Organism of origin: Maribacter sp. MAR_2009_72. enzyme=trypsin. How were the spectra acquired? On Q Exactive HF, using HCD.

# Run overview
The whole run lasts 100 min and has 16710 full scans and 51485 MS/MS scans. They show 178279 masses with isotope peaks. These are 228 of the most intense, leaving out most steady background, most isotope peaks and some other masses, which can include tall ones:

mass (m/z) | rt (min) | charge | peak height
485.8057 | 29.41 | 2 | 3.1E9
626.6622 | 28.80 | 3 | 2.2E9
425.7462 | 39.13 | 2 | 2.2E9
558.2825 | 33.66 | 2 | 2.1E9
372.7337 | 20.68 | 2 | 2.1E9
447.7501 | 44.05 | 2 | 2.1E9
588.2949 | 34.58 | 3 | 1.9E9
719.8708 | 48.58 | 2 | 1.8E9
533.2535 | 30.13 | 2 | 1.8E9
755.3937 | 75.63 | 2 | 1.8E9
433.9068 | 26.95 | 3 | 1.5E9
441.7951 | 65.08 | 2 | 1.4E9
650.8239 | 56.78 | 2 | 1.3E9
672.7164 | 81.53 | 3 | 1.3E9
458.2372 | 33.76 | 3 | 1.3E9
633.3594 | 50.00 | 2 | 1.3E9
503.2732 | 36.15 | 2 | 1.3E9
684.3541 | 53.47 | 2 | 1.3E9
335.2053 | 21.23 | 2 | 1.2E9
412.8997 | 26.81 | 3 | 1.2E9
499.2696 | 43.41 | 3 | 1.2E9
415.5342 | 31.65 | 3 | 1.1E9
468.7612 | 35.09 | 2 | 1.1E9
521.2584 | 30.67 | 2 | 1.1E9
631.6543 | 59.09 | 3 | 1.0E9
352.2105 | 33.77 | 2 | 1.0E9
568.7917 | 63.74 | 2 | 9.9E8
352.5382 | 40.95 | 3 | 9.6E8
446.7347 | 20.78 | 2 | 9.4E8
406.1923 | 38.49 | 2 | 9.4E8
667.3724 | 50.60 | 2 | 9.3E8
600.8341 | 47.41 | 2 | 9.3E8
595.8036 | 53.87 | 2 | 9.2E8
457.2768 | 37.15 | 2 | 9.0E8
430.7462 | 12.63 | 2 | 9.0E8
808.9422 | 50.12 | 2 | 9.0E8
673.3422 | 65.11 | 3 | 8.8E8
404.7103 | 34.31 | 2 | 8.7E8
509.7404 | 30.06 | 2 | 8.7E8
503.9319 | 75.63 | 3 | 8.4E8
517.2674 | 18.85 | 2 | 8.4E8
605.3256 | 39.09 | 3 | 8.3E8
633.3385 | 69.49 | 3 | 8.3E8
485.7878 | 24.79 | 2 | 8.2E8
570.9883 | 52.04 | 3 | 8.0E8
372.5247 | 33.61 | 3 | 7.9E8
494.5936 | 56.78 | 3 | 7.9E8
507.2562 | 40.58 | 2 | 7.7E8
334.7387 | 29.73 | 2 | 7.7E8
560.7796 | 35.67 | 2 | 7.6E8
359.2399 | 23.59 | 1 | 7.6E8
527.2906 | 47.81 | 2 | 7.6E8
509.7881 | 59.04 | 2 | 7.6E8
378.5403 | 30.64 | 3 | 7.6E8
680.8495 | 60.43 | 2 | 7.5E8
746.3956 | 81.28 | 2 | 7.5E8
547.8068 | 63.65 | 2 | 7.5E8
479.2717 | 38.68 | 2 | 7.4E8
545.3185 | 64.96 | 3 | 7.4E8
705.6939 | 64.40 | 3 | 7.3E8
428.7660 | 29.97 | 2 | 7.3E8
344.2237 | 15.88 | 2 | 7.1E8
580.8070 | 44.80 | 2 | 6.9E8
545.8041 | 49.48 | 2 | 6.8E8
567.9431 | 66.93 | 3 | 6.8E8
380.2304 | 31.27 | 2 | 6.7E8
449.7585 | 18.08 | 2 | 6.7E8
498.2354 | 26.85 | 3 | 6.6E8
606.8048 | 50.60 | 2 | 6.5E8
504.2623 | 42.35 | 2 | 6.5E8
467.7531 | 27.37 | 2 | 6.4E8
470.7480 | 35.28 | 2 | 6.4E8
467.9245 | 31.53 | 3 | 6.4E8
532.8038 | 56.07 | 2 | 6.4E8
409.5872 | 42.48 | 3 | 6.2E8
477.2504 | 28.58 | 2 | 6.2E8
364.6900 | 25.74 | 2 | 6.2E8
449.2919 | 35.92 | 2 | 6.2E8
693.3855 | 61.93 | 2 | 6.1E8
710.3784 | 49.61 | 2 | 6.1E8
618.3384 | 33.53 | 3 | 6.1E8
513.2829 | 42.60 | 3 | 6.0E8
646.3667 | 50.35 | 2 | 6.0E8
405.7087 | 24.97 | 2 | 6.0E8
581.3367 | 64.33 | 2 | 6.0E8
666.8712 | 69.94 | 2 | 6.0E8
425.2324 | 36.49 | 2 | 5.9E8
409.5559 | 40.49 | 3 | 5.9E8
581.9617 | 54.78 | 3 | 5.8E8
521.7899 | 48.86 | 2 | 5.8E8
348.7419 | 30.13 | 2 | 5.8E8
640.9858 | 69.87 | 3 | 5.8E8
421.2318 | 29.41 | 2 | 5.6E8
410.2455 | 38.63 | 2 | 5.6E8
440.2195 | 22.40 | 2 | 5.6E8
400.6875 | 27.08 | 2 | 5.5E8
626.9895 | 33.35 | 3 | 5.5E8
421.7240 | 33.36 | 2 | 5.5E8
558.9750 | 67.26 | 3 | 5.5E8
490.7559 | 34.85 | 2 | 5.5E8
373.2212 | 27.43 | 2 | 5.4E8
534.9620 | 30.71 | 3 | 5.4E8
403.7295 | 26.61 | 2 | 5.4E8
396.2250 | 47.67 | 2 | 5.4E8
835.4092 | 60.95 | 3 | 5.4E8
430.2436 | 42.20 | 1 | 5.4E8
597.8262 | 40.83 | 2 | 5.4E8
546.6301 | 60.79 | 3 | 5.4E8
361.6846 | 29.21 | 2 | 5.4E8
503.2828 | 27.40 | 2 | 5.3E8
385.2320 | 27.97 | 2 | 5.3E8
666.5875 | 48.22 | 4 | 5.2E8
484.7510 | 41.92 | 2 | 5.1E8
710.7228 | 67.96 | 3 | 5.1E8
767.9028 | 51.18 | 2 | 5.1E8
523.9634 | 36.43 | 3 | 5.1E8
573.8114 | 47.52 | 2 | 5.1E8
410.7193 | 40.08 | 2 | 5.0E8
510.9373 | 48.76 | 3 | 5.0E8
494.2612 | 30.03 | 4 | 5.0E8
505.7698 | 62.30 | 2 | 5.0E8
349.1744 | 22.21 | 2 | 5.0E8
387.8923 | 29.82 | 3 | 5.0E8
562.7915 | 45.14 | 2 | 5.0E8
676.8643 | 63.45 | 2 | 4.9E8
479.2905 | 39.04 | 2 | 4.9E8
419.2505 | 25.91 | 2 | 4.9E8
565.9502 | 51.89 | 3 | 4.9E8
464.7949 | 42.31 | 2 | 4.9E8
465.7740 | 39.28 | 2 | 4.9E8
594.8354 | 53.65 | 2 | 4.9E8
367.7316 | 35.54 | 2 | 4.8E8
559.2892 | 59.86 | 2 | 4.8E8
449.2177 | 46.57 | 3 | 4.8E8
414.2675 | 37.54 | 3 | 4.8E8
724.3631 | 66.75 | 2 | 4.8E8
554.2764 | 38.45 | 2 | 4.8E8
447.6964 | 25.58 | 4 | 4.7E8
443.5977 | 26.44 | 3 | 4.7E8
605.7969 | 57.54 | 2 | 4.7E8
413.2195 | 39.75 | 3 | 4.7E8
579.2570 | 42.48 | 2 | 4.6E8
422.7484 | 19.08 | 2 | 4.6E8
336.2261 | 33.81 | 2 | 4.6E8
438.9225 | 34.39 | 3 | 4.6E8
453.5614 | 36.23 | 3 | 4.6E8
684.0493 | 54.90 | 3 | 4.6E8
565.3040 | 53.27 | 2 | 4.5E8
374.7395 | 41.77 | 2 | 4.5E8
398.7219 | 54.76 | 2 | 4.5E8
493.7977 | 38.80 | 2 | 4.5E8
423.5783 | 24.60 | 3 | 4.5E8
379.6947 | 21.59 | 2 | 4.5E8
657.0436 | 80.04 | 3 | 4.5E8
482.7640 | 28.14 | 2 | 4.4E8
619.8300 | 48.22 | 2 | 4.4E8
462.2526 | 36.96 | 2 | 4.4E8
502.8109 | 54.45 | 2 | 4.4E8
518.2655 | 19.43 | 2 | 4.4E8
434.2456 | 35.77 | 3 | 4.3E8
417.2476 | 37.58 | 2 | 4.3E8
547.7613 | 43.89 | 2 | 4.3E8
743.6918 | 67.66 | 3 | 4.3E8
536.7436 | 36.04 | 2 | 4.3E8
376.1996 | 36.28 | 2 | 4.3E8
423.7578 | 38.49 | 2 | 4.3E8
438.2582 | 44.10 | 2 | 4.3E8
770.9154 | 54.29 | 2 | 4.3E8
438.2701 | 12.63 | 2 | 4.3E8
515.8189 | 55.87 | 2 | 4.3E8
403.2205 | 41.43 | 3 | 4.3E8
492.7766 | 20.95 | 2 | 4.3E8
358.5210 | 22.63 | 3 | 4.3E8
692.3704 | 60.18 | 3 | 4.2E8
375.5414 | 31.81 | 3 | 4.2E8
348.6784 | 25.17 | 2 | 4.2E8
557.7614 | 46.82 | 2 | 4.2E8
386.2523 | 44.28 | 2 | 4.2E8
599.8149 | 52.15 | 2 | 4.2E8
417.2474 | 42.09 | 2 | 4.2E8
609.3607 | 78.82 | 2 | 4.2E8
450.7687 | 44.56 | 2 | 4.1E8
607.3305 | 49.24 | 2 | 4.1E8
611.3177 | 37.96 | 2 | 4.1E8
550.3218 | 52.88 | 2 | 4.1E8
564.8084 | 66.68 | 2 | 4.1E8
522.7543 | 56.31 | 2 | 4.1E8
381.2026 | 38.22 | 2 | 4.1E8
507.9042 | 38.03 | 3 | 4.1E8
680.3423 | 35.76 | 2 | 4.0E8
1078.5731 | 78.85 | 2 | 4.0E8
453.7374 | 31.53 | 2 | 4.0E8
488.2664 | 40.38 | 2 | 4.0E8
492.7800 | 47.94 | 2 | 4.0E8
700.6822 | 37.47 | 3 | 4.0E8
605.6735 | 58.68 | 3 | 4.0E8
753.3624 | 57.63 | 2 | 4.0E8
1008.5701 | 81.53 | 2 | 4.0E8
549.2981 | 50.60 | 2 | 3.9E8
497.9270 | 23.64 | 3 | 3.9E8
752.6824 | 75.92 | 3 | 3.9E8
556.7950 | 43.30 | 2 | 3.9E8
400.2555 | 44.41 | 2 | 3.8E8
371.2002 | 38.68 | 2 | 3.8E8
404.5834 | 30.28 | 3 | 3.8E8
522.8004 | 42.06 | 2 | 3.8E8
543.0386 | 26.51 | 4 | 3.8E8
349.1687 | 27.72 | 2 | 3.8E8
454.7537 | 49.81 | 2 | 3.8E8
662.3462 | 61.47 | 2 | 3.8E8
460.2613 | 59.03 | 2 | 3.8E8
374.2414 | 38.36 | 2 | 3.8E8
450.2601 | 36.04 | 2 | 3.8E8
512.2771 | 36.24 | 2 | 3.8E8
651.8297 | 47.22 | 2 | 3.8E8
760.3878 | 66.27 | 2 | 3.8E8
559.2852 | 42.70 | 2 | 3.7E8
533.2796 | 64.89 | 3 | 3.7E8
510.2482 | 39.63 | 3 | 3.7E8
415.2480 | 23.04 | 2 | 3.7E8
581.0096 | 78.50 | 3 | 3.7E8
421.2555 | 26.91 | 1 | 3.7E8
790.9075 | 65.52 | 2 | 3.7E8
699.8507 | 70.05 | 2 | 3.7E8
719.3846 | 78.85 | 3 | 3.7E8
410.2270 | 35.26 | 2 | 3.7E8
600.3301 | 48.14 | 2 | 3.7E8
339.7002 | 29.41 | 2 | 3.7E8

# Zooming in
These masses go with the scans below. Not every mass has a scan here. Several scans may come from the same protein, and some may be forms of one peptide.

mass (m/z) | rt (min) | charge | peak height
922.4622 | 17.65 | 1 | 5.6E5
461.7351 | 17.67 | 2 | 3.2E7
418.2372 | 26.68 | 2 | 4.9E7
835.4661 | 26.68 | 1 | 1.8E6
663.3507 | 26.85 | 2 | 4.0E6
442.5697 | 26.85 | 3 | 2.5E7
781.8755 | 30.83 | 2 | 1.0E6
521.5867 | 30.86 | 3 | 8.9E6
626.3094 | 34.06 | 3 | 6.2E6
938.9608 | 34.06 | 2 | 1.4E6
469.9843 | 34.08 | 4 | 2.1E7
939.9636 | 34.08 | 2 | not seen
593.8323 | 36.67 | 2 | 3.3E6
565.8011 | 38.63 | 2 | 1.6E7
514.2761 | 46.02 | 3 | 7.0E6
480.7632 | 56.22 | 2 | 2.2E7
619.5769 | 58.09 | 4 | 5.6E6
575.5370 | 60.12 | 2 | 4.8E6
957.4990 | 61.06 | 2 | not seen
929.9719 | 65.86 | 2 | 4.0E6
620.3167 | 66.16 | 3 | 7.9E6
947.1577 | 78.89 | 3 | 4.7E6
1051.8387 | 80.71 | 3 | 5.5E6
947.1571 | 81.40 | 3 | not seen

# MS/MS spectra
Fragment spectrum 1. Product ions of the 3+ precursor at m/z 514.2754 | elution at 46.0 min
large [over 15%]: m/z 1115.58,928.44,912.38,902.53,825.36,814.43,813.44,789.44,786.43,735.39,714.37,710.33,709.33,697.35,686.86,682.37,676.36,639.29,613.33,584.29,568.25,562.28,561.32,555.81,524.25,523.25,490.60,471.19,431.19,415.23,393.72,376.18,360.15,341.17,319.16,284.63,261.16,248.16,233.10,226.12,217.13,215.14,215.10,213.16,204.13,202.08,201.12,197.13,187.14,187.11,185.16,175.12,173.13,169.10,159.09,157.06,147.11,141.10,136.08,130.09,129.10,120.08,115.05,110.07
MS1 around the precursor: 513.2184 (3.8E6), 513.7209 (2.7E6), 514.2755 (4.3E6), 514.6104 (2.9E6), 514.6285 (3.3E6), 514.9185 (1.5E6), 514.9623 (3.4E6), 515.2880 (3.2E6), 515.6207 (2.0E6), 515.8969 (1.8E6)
Assignment: APFDAHILTQNVSK - near certain, 99%
From: Efflux transporter periplasmic adaptor subunit (CJ263_03215, A0A223V393, Maribacter cobaltidurans)
Explained peaks:
imm(H) 110.07
imm(F) 120.08
y1-H2O 129.10
y1-NH3 130.09
a2 141.10
y1 147.11
b2 169.10
internal PFD 360.15
b4 431.19
internal FDAH 471.19
y13+++ 490.60
y10++ 555.81
internal PFDAH 568.25
y11++ 613.33
b6 639.29
y6 676.36
y12++ 686.86
y13++ 735.39
y7 789.44
y8 902.53

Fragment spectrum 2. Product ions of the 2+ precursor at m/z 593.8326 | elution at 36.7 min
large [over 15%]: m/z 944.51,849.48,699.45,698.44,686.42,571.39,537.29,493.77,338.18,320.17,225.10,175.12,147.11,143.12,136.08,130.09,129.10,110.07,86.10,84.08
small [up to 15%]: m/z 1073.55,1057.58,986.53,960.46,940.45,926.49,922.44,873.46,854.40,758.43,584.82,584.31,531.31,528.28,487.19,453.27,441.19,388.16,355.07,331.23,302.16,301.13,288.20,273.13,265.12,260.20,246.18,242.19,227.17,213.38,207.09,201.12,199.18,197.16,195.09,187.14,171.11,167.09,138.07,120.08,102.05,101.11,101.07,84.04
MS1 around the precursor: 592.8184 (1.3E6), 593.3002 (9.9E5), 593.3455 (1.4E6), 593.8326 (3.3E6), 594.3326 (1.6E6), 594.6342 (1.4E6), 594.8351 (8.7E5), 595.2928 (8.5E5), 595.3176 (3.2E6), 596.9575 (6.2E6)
Assignment: ISHYDGIIIR - near certain, 99%
Explained peaks:
imm(L/I) 86.10
imm(H) 110.07
imm(Y) 136.08
internal GI-CO 143.12
internal GI 171.11
y1 175.12
internal II-CO 199.18
b2 201.12
internal SH-H2O 207.09
internal SH 225.10
internal II 227.17
internal HY-CO 273.13
y2 288.20
internal HY 301.13
b3-H2O 320.17
b3 338.18
internal SHY 388.16
y8++ 493.77
y9-H2O++ 528.28
y9++ 537.29
y5 571.39
y6 686.42
y7 849.48
y8 986.53

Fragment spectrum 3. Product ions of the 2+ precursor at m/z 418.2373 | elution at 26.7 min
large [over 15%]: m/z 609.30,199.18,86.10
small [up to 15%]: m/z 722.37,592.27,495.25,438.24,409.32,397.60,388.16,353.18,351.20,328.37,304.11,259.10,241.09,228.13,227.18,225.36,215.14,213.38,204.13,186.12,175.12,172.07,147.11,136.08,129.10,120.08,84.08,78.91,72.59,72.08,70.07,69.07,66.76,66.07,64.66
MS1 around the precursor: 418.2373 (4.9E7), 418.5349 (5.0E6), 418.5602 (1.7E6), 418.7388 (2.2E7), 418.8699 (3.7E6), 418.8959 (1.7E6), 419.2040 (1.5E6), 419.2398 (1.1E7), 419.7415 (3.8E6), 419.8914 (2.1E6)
Assignment: IINGSFGK - near certain, 99%
From: Subtilase family protein (SAMN05192545_3435, A0ABY0UXF2, Maribacter dokdonensis)
Explained peaks:
imm(K-NH3) 84.08
imm(L/I) 86.10
imm(F) 120.08
y1-H2O 129.10
y1 147.11
internal NG 172.07
y2-H2O 186.12
a2 199.18
y2 204.13
b2 227.18
internal IN 228.13
internal NGS-H2O 241.09
internal NGS 259.10
y3 351.20
y7-NH3++ 353.18
y5 495.25
y6-NH3 592.27
y6 609.30

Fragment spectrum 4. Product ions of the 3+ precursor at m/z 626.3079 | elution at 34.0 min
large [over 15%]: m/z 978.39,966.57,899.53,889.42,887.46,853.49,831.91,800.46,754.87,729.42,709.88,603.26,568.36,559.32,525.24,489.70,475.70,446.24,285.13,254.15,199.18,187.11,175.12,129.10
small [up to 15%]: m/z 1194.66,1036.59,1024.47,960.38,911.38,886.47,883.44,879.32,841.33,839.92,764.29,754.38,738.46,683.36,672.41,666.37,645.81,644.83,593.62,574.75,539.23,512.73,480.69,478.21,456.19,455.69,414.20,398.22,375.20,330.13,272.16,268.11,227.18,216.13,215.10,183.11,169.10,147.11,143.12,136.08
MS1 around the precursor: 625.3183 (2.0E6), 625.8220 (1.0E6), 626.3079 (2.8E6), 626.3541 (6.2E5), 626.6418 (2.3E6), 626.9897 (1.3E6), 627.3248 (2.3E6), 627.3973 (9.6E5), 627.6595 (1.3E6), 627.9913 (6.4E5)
Assignment: VDDESHGTHVAGIIAAER - near certain, 99%
From: a variant or close relative of Subtilase family protein (SAMN05192545_3435, A0ABY0UXF2, Maribacter dokdonensis)
Explained peaks:
y1 175.12
a2 187.11
internal II-CO 199.18
b2 215.10
internal II 227.18
b3 330.13
y3 375.20
y4 446.24
b9-H2O++ 480.69
b9++ 489.70
b10++ 539.23
y5 559.32
b11++ 574.75
b12++ 603.26
y13++ 666.37
y6 672.41
y14++ 709.88
y7 729.42
y8 800.46
y16++ 831.91
b8 841.33
y17++ 889.42
y9 899.53
b9-H2O 960.38
b9 978.39
y10 1036.59
y12 1194.66

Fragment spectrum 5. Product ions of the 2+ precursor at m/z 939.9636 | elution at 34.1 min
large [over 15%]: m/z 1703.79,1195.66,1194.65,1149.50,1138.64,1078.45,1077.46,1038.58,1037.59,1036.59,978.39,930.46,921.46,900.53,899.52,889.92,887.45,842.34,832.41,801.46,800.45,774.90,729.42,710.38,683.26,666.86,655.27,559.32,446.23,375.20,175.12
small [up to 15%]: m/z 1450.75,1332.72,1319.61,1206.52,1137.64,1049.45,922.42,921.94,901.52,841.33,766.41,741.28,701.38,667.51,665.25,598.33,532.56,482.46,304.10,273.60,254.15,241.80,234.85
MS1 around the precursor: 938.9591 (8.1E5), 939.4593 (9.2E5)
Assignment: VDDESHGTHVAGIIAAER isolated at M+2 - near certain, 99%
From: a variant or close relative of Subtilase family protein (SAMN05192545_3435, A0ABY0UXF2, Maribacter dokdonensis)
Explained peaks:
y1 175.12
y3 375.20
y4 446.23
y5 559.32
a6 655.27
b6-H2O 665.25
b6 683.26
y7 729.42
y8 800.45
y8 isotope 801.46
b8 841.33
b8 isotope 842.34
y9 899.52
p-NH3++ 930.46
b9 978.39
y10 1036.59
y10 isotope 1037.59
a10 1049.45
b10 1077.46
y11 1137.64
y11 isotope 1138.64
y12 1194.65
y12 isotope 1195.66

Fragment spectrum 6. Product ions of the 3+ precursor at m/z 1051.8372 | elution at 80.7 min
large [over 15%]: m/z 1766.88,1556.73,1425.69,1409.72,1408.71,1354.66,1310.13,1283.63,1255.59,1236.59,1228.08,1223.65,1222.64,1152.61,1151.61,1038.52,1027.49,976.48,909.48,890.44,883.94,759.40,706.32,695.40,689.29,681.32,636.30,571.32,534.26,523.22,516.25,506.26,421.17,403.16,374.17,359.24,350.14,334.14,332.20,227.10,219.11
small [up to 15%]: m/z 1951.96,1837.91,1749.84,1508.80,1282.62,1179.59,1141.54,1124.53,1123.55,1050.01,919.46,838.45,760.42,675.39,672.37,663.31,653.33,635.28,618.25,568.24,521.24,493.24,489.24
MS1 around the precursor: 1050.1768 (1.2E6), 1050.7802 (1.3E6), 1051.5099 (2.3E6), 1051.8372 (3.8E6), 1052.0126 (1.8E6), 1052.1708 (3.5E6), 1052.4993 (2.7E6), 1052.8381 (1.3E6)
Assignment: SDFALFPEFFNAPLMAVNNHMSTPDAIR isolated at M+1 - near certain, 99%
From: Predicted amidohydrolase (SAMN05192545_3114, A0ABY0UVF0, Maribacter dokdonensis)
Explained peaks:
internal FA 219.11
internal PE 227.10
internal FAL 332.20
internal DFA 334.14
b3 350.14
y3 359.24
internal FPE 374.17
b4-H2O 403.16
b4 421.17
a5 506.26
b5-H2O 516.25
internal FPEF 521.24
b5 534.26
y5 571.32
internal PEFFN 635.28
a6 653.33
b6-H2O 663.31
y6 672.37
b6 681.32
internal PEFFNA 706.32
y7 759.40
y16++ 883.94
y8 890.44
y17++ 919.46
y18++ 976.48
y9 1027.49
y19++ 1050.01
y20++ 1123.55
y10 1141.54
y22-NH3++ 1228.08
y22++ 1236.59
y11 1255.59
y23++ 1310.13
y12 1354.66
y13 1425.69
y14 1556.73
y16-NH3 1749.84
y16 1766.88
y17 1837.91
y18 1951.96

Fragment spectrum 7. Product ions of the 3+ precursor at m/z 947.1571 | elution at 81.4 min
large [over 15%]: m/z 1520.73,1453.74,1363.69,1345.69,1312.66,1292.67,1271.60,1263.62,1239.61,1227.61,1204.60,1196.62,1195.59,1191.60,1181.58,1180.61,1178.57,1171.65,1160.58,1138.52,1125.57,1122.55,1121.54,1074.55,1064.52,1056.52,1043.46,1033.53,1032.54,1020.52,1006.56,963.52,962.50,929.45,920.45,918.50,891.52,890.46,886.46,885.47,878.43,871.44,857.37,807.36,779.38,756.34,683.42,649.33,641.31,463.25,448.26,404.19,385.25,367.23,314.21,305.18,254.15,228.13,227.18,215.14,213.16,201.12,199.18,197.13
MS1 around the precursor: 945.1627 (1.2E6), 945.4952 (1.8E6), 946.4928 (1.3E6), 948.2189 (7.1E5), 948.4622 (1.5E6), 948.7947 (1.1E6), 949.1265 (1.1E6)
Assignment: TIVAVLDSGIDLDHEDLDGVLWTNTK - likely, 65% / TIVAVLDSGIDLNHEDLDGVLWTNTK isolated at M+1 - long shot, 25%
Different peptides fit this precursor.
From: Subtilase family protein (SAMN05192545_3435, A0ABY0UXF2, Maribacter dokdonensis), if the peptide is right
Explained peaks under the best match:
b2-H2O 197.13
b2 215.14
b3 314.21
b4-H2O 367.23
b4 385.25
y4 463.25
y5 649.33
y15++ 878.43
y8 918.50
y9 1033.53
y19++ 1064.52
y21++ 1178.57
b23++ 1239.61
y23++ 1263.62

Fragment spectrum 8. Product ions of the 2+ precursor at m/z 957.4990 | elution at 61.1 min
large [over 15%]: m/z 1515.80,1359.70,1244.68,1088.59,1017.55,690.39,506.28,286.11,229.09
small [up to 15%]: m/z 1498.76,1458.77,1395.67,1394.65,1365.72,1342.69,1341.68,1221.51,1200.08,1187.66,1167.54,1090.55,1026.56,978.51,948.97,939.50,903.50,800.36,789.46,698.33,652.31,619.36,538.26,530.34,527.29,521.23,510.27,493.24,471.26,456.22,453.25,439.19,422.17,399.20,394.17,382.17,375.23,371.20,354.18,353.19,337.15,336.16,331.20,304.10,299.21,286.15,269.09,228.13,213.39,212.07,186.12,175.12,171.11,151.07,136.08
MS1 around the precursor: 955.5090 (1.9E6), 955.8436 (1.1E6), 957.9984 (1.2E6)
Assignment: NNGIGVN(+0.98)GVANNVAIMSIR - near certain, 99%
From: Subtilase family protein (SAMN05192545_3435, A0ABY0UXF2, Maribacter dokdonensis)
Explained peaks:
internal GI 171.11
y1 175.12
b2-NH3 212.07
internal GIG 228.13
b2 229.09
b3-NH3 269.09
b3 286.11
a4 371.20
y3 375.23
b4-NH3 382.17
b4 399.20
b5-NH3 439.19
b5 456.22
y4 506.28
b6-NH3 538.26
y5 619.36
b7-H2O 652.31
y6 690.39
y7 789.46
y8 903.50
y9 1017.55
y10 1088.59
y11 1187.66
y12 1244.68
y13-H2O 1341.68
y13-NH3 1342.69
y13 1359.70
y14 1458.77
y15-NH3 1498.76
y15 1515.80

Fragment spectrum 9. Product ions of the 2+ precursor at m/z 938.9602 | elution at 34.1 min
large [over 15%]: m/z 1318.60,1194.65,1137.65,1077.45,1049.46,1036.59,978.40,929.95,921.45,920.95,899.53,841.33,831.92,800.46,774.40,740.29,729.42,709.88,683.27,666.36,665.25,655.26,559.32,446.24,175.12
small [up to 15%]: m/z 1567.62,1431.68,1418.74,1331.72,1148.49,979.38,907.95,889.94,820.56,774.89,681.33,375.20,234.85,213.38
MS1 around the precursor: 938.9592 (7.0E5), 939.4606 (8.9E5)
The same neutral mass as scan 4, in a different charge state and at about the same time. Shared peaks include scan 4's y7, y8, y9, y10, y12, y13++, y14++ and y16++.
Assignment: VDDESHGTHVAGIIAAER - near certain, 99%
From: a variant or close relative of Subtilase family protein (SAMN05192545_3435, A0ABY0UXF2, Maribacter dokdonensis)
Explained peaks:
y1 175.12
y3 375.20
y4 446.24
y5 559.32
a6 655.26
b6-H2O 665.25
y13++ 666.36
b6 683.27
y14++ 709.88
y7 729.42
b7 740.29
y15++ 774.40
y8 800.46
y16++ 831.92
b8 841.33
y9 899.53
p-H2O++ 929.95
b9 978.40
y10 1036.59
a10 1049.46
b10 1077.45
y11 1137.65
b11 1148.49
y12 1194.65
b13 1318.60
y13 1331.72
y14 1418.74
b14 1431.68

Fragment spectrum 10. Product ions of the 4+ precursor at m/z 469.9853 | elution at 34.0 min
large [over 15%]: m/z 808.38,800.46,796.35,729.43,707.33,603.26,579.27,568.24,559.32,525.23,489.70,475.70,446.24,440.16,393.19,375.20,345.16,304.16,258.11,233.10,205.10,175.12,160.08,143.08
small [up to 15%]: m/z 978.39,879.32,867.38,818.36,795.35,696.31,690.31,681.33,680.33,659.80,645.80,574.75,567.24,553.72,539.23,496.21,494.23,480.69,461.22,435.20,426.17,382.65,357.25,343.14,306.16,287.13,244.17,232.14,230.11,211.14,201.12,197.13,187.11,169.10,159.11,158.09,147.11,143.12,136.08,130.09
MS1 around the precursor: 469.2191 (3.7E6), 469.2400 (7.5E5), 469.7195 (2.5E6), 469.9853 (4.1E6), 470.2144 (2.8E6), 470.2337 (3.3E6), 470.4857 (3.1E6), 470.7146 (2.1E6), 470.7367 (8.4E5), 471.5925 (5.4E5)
Same neutral mass as scan 9, in a different charge state and at about the same time. The peaks in common include that scan's b9, y1, y3, y4, y5, y7 and y8.
Assignment: VDDESHGTHVAGIIAAER - near certain, 99%
From: a variant or close relative of Subtilase family protein (SAMN05192545_3435, A0ABY0UXF2, Maribacter dokdonensis)
Explained peaks:
internal AA 143.08
y1-NH3 158.09
y1 175.12
a2 187.11
y2-NH3 287.13
y2 304.16
y3 375.20
y4 446.24
b9-H2O++ 480.69
b9++ 489.70
b10++ 539.23
y5 559.32
b11++ 574.75
b12++ 603.26
b13++ 659.80
y7 729.43
y8 800.46
b9 978.39
Further peaks fit a co-eluting peptide: MTQWSMR (2+, m/z 470.21): b2 233.10, y2 306.16, y3 393.19, y4 579.27, y5 707.33, y6 808.38

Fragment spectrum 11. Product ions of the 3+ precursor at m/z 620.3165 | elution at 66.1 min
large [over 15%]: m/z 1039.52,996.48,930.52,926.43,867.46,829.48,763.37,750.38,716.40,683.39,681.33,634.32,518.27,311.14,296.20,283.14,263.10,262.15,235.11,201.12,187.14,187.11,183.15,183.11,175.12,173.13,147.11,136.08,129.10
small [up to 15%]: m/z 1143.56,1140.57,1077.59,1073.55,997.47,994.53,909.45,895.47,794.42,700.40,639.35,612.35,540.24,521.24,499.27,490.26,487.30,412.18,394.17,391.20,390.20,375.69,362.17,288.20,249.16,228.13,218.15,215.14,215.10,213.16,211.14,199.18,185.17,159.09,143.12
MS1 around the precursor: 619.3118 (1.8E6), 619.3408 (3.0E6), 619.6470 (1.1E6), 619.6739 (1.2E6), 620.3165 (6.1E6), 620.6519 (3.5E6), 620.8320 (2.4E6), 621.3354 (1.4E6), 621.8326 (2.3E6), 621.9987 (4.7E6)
Assignment: QVYVPIYSDIYNQTR - near certain, 99%
From: DUF3124 domain-containing protein (SAMN05192545_1062, A0ABY0U8Q1, Maribacter dokdonensis)
Explained peaks:
imm(Y) 136.08
y1 175.12
b2 228.13
b3 391.20
b4 490.26
y4 518.27
y5 681.33
b6 700.40
y6 794.42
y7 909.45
y8 996.48

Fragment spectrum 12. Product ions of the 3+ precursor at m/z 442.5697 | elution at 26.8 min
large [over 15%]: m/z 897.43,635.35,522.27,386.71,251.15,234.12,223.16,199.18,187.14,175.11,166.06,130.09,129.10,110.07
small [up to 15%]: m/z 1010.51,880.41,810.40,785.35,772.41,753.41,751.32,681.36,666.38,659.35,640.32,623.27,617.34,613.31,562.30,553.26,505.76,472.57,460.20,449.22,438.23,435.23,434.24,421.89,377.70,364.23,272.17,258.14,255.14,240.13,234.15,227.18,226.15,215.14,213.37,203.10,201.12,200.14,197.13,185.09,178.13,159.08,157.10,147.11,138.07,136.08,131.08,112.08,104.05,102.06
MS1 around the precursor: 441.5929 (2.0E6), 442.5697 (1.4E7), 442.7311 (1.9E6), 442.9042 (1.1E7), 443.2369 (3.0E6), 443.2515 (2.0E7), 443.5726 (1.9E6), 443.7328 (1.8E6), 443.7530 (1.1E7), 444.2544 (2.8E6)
Assignment: TTLISEKDYQK - near certain, 99%
Explained peaks:
imm(E) 102.06
y1-H2O 129.10
y1-NH3 130.09
imm(Y) 136.08
y1 147.11
a2 175.11
b2-H2O 185.09
b2 203.10
y2-NH3 258.14
y3 438.23
y7++ 449.22
y8++ 505.76
y4 553.26
y9++ 562.30
y5 681.36
y6 810.40
y7-NH3 880.41
y7 897.43
y8 1010.51

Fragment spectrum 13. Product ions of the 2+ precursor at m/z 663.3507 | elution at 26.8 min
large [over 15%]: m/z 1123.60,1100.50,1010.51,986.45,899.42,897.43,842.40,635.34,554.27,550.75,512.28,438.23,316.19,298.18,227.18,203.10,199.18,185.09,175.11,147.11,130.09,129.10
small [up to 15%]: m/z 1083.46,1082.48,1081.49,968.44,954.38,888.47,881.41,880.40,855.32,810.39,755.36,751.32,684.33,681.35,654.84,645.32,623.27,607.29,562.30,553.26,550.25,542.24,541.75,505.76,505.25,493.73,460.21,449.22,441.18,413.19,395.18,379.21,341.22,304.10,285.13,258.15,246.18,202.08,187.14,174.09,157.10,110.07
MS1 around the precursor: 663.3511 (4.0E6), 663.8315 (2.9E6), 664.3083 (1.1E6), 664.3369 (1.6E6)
Same neutral mass as scan 12, at another charge and at about the same time. The peaks in common include that scan's y4, y5, y6, y7, y7++, y8, y8++ and y9++.
Assignment: TTLISEKDYQK - near certain, 99%
Explained peaks:
y1-H2O 129.10
y1-NH3 130.09
y1 147.11
a2 175.11
b2-H2O 185.09
internal LI-CO 199.18
b2 203.10
internal LI 227.18
y2-NH3 258.15
b3-H2O 298.18
b3 316.19
y3 438.23
y7++ 449.22
internal SEKD 460.21
y8++ 505.76
y4 553.26
y9++ 562.30
p-NH3++ 654.84
y5 681.35
y6 810.39
y7-NH3 880.40
b8 888.47
y7 897.43
y8 1010.51
y9 1123.60

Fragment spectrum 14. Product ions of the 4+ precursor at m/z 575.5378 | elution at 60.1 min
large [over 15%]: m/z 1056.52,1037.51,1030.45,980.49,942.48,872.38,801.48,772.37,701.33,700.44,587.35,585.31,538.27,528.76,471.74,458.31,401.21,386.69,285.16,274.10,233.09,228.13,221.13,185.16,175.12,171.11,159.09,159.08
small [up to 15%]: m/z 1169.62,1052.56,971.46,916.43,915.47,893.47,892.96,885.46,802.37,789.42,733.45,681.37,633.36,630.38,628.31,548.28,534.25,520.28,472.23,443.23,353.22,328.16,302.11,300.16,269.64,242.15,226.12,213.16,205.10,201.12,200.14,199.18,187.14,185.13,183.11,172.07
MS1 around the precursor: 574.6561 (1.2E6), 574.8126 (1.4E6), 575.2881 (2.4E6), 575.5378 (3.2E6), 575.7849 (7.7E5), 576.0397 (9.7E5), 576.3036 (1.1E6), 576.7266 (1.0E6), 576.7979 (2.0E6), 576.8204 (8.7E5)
Assignment: not identified

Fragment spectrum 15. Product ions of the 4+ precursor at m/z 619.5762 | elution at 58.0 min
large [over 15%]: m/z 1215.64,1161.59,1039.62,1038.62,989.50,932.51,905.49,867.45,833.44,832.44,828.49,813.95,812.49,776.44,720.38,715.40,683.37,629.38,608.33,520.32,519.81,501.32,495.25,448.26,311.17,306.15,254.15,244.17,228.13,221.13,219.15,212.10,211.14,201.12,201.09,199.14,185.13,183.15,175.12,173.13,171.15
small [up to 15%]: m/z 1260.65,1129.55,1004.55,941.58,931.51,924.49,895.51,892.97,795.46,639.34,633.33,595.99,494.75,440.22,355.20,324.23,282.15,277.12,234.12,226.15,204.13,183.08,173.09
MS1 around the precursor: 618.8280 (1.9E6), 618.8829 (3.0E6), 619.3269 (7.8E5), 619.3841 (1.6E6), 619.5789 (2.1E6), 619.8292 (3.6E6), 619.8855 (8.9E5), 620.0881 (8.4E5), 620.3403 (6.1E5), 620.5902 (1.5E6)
Assignment: EAVQSIFDKELPNVEFQPTRK - very likely, 90%
Explained peaks:
a2 173.09
b2-H2O 183.08
b2 201.09
b3-H2O 282.15
internal PNV 311.17
internal PNVE 440.22
y4 501.32
y10++ 608.33
y5 629.38
y17+++ 683.37
y6 776.44
y7 905.49
y15++ 924.49
y8 1004.55
b10-H2O 1129.55
y10 1215.64
b11 1260.65

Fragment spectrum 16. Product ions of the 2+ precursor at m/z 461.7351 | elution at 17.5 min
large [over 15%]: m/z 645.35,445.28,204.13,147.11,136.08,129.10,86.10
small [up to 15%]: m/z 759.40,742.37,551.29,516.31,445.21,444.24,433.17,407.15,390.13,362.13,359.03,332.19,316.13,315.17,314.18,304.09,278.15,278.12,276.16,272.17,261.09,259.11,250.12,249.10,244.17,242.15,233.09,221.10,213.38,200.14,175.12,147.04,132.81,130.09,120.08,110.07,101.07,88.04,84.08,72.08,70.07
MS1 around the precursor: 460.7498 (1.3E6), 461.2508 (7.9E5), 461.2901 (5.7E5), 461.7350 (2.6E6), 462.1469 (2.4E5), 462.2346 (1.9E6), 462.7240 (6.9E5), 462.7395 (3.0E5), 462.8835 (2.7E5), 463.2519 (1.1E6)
Assignment: YNEALQGK - near certain, 99%
From: Subtilase family protein (SAMN05192545_3435, A0ABY0UXF2, Maribacter dokdonensis)
Explained peaks:
imm(K-NH3) 84.08
imm(L/I) 86.10
imm(Q) 101.07
y1-H2O 129.10
y1-NH3 130.09
imm(Y) 136.08
y1 147.11
y2 204.13
a2 250.12
b2-NH3 261.09
b2 278.12
y6-H2O++ 314.18
y3-NH3 315.17
y3 332.19
b3-NH3 390.13
b3 407.15
y4 445.28
y5 516.31
y6 645.35
y7-NH3 742.37
y7 759.40

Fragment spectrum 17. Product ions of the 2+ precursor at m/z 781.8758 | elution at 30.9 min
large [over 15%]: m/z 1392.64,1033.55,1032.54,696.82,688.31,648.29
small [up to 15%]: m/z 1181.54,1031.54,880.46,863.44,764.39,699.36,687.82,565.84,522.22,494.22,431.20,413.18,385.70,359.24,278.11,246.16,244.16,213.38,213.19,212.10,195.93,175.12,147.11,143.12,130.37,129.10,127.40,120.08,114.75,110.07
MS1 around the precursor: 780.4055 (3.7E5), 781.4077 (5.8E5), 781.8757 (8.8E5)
Assignment: AVPNGDEYDKDIAR - near certain, 98%
From: Subtilase family protein (SAMN05192545_3435, A0ABY0UXF2, Maribacter dokdonensis)
Explained peaks:
a2 143.12
y1 175.12
internal PN 212.10
y2 246.16
y3 359.24
internal YDKD 522.22
y11++ 648.29
y12-H2O++ 687.82
y12-NH3++ 688.31
y12++ 696.82
y7 880.46
y10 1181.54
y12 1392.64

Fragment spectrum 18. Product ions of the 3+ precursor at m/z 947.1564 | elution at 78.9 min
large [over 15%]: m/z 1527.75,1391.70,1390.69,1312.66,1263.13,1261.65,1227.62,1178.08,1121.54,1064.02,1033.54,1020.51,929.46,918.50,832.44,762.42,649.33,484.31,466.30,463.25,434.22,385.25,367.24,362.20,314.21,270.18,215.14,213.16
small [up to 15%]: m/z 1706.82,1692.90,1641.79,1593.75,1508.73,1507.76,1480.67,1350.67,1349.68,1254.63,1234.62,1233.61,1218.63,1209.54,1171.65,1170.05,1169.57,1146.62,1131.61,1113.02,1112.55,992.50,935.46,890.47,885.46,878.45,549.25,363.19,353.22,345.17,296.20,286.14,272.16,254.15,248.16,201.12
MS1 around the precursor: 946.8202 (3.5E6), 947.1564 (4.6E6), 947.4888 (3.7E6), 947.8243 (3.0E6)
Assignment: TIVAVLDSGIDLNHEDLDGVLWTNTK isolated at M+1 - very likely, 90%
Explained peaks:
internal IV 213.16
b2 215.14
y2 248.16
internal VAV 270.18
internal GID 286.14
b3-H2O 296.20
b3 314.21
y3-NH3 345.17
y3 362.20
b4-H2O 367.24
b4 385.25
y4 463.25
b5-H2O 466.30
b5 484.31
y5 649.33
y6 762.42
y8 918.50
y16++ 935.46
y18++ 1020.51
y9 1033.54
y19++ 1064.02
y20-NH3++ 1113.02
y20++ 1121.54
y10 1146.62
y21-NH3++ 1169.57
y21++ 1178.08
y22++ 1227.62
y23-NH3++ 1254.63
y11 1261.65
y23++ 1263.13
y24++ 1312.66
y12 1390.69
y12 isotope 1391.70
y13 1527.75
y14 1641.79

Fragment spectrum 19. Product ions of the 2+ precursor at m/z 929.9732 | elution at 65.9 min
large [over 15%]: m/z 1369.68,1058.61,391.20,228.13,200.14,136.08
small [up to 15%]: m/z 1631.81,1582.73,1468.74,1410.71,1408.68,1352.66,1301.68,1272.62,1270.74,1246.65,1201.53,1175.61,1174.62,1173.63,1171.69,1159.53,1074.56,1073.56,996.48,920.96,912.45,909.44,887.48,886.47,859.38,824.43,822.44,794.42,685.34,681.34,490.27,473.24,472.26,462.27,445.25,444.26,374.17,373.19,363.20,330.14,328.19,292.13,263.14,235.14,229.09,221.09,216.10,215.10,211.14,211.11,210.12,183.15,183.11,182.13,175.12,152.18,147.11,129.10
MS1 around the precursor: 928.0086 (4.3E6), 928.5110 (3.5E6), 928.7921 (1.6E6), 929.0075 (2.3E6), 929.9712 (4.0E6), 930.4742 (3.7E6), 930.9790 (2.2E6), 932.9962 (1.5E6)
Same neutral mass as scan 11, at another charge and at about the same time. The peaks in common include scan 11's b2, b3, b4, y1, y5, y6, y7 and y8.
Assignment: QVYVPIYSDIYNQTR - near certain, 99%
From: DUF3124 domain-containing protein (SAMN05192545_1062, A0ABY0U8Q1, Maribacter dokdonensis)
Explained peaks:
imm(Y) 136.08
y1 175.12
internal PI-CO 183.15
a2 200.14
b2-H2O 210.12
b2-NH3 211.11
internal PI 211.14
b2 228.13
internal VY-CO 235.14
internal VY 263.14
a3 363.20
b3-H2O 373.19
b3-NH3 374.17
b3 391.20
a4 462.27
b4-H2O 472.26
b4-NH3 473.24
b4 490.27
y5 681.34
y11++ 685.34
y6 794.42
y7 909.44
p-H2O++ 920.96
y8 996.48
y9 1159.53
y10 1272.62
y11-NH3 1352.66
y11 1369.68
y12 1468.74
y13 1631.81

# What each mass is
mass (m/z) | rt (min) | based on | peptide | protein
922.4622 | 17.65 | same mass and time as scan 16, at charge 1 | YNEALQGK | Subtilase family protein (A0ABY0UXF2)
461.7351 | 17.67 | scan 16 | YNEALQGK | Subtilase family protein (A0ABY0UXF2)
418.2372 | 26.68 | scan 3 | IINGSFGK | Subtilase family protein (A0ABY0UXF2)
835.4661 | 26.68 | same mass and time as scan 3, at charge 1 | IINGSFGK | Subtilase family protein (A0ABY0UXF2)
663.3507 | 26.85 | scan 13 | TTLISEKDYQK | -
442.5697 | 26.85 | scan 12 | TTLISEKDYQK | -
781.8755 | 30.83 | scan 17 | AVPNGDEYDKDIAR | Subtilase family protein (A0ABY0UXF2)
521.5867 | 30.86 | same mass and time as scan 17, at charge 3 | AVPNGDEYDKDIAR | Subtilase family protein (A0ABY0UXF2)
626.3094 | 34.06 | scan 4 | VDDESHGTHVAGIIAAER | a variant or close relative of Subtilase family protein (A0ABY0UXF2)
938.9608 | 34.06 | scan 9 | VDDESHGTHVAGIIAAER | a variant or close relative of Subtilase family protein (A0ABY0UXF2)
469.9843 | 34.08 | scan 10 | VDDESHGTHVAGIIAAER | a variant or close relative of Subtilase family protein (A0ABY0UXF2)
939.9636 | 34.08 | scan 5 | VDDESHGTHVAGIIAAER isolated at M+2 | a variant or close relative of Subtilase family protein (A0ABY0UXF2)
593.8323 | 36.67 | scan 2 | ISHYDGIIIR | -
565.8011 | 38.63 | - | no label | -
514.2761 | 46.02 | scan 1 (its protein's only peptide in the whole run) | APFDAHILTQNVSK | Efflux transporter periplasmic adaptor subunit (A0A223V393) (rests on one peptide)
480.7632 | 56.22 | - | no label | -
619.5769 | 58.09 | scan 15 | EAVQSIFDKELPNVEFQPTRK | -
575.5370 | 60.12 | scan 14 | no label | -
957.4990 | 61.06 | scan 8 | NNGIGVN(+0.98)GVANNVAIMSIR | Subtilase family protein (A0ABY0UXF2)
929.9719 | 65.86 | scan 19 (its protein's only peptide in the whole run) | QVYVPIYSDIYNQTR | DUF3124 domain-containing protein (A0ABY0U8Q1) (rests on one peptide)
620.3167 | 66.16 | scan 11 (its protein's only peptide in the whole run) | QVYVPIYSDIYNQTR | DUF3124 domain-containing protein (A0ABY0U8Q1) (rests on one peptide)
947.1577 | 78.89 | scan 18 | TIVAVLDSGIDLNHEDLDGVLWTNTK isolated at M+1 | -
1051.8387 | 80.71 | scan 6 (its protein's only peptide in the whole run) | SDFALFPEFFNAPLMAVNNHMSTPDAIR isolated at M+1 | Predicted amidohydrolase (A0ABY0UVF0) (rests on one peptide)
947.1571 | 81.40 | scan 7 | TIVAVLDSGIDLDHEDLDGVLWTNTK (uncertain) | Subtilase family protein (A0ABY0UXF2), if the peptide is right

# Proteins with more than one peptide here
- Scans 3, 4, 5, 8, 9, 10, 16 and 17: 5 peptides of Subtilase family protein (SAMN05192545_3435, A0ABY0UXF2, Maribacter dokdonensis) or of its close relatives. Scan 7 may belong here too.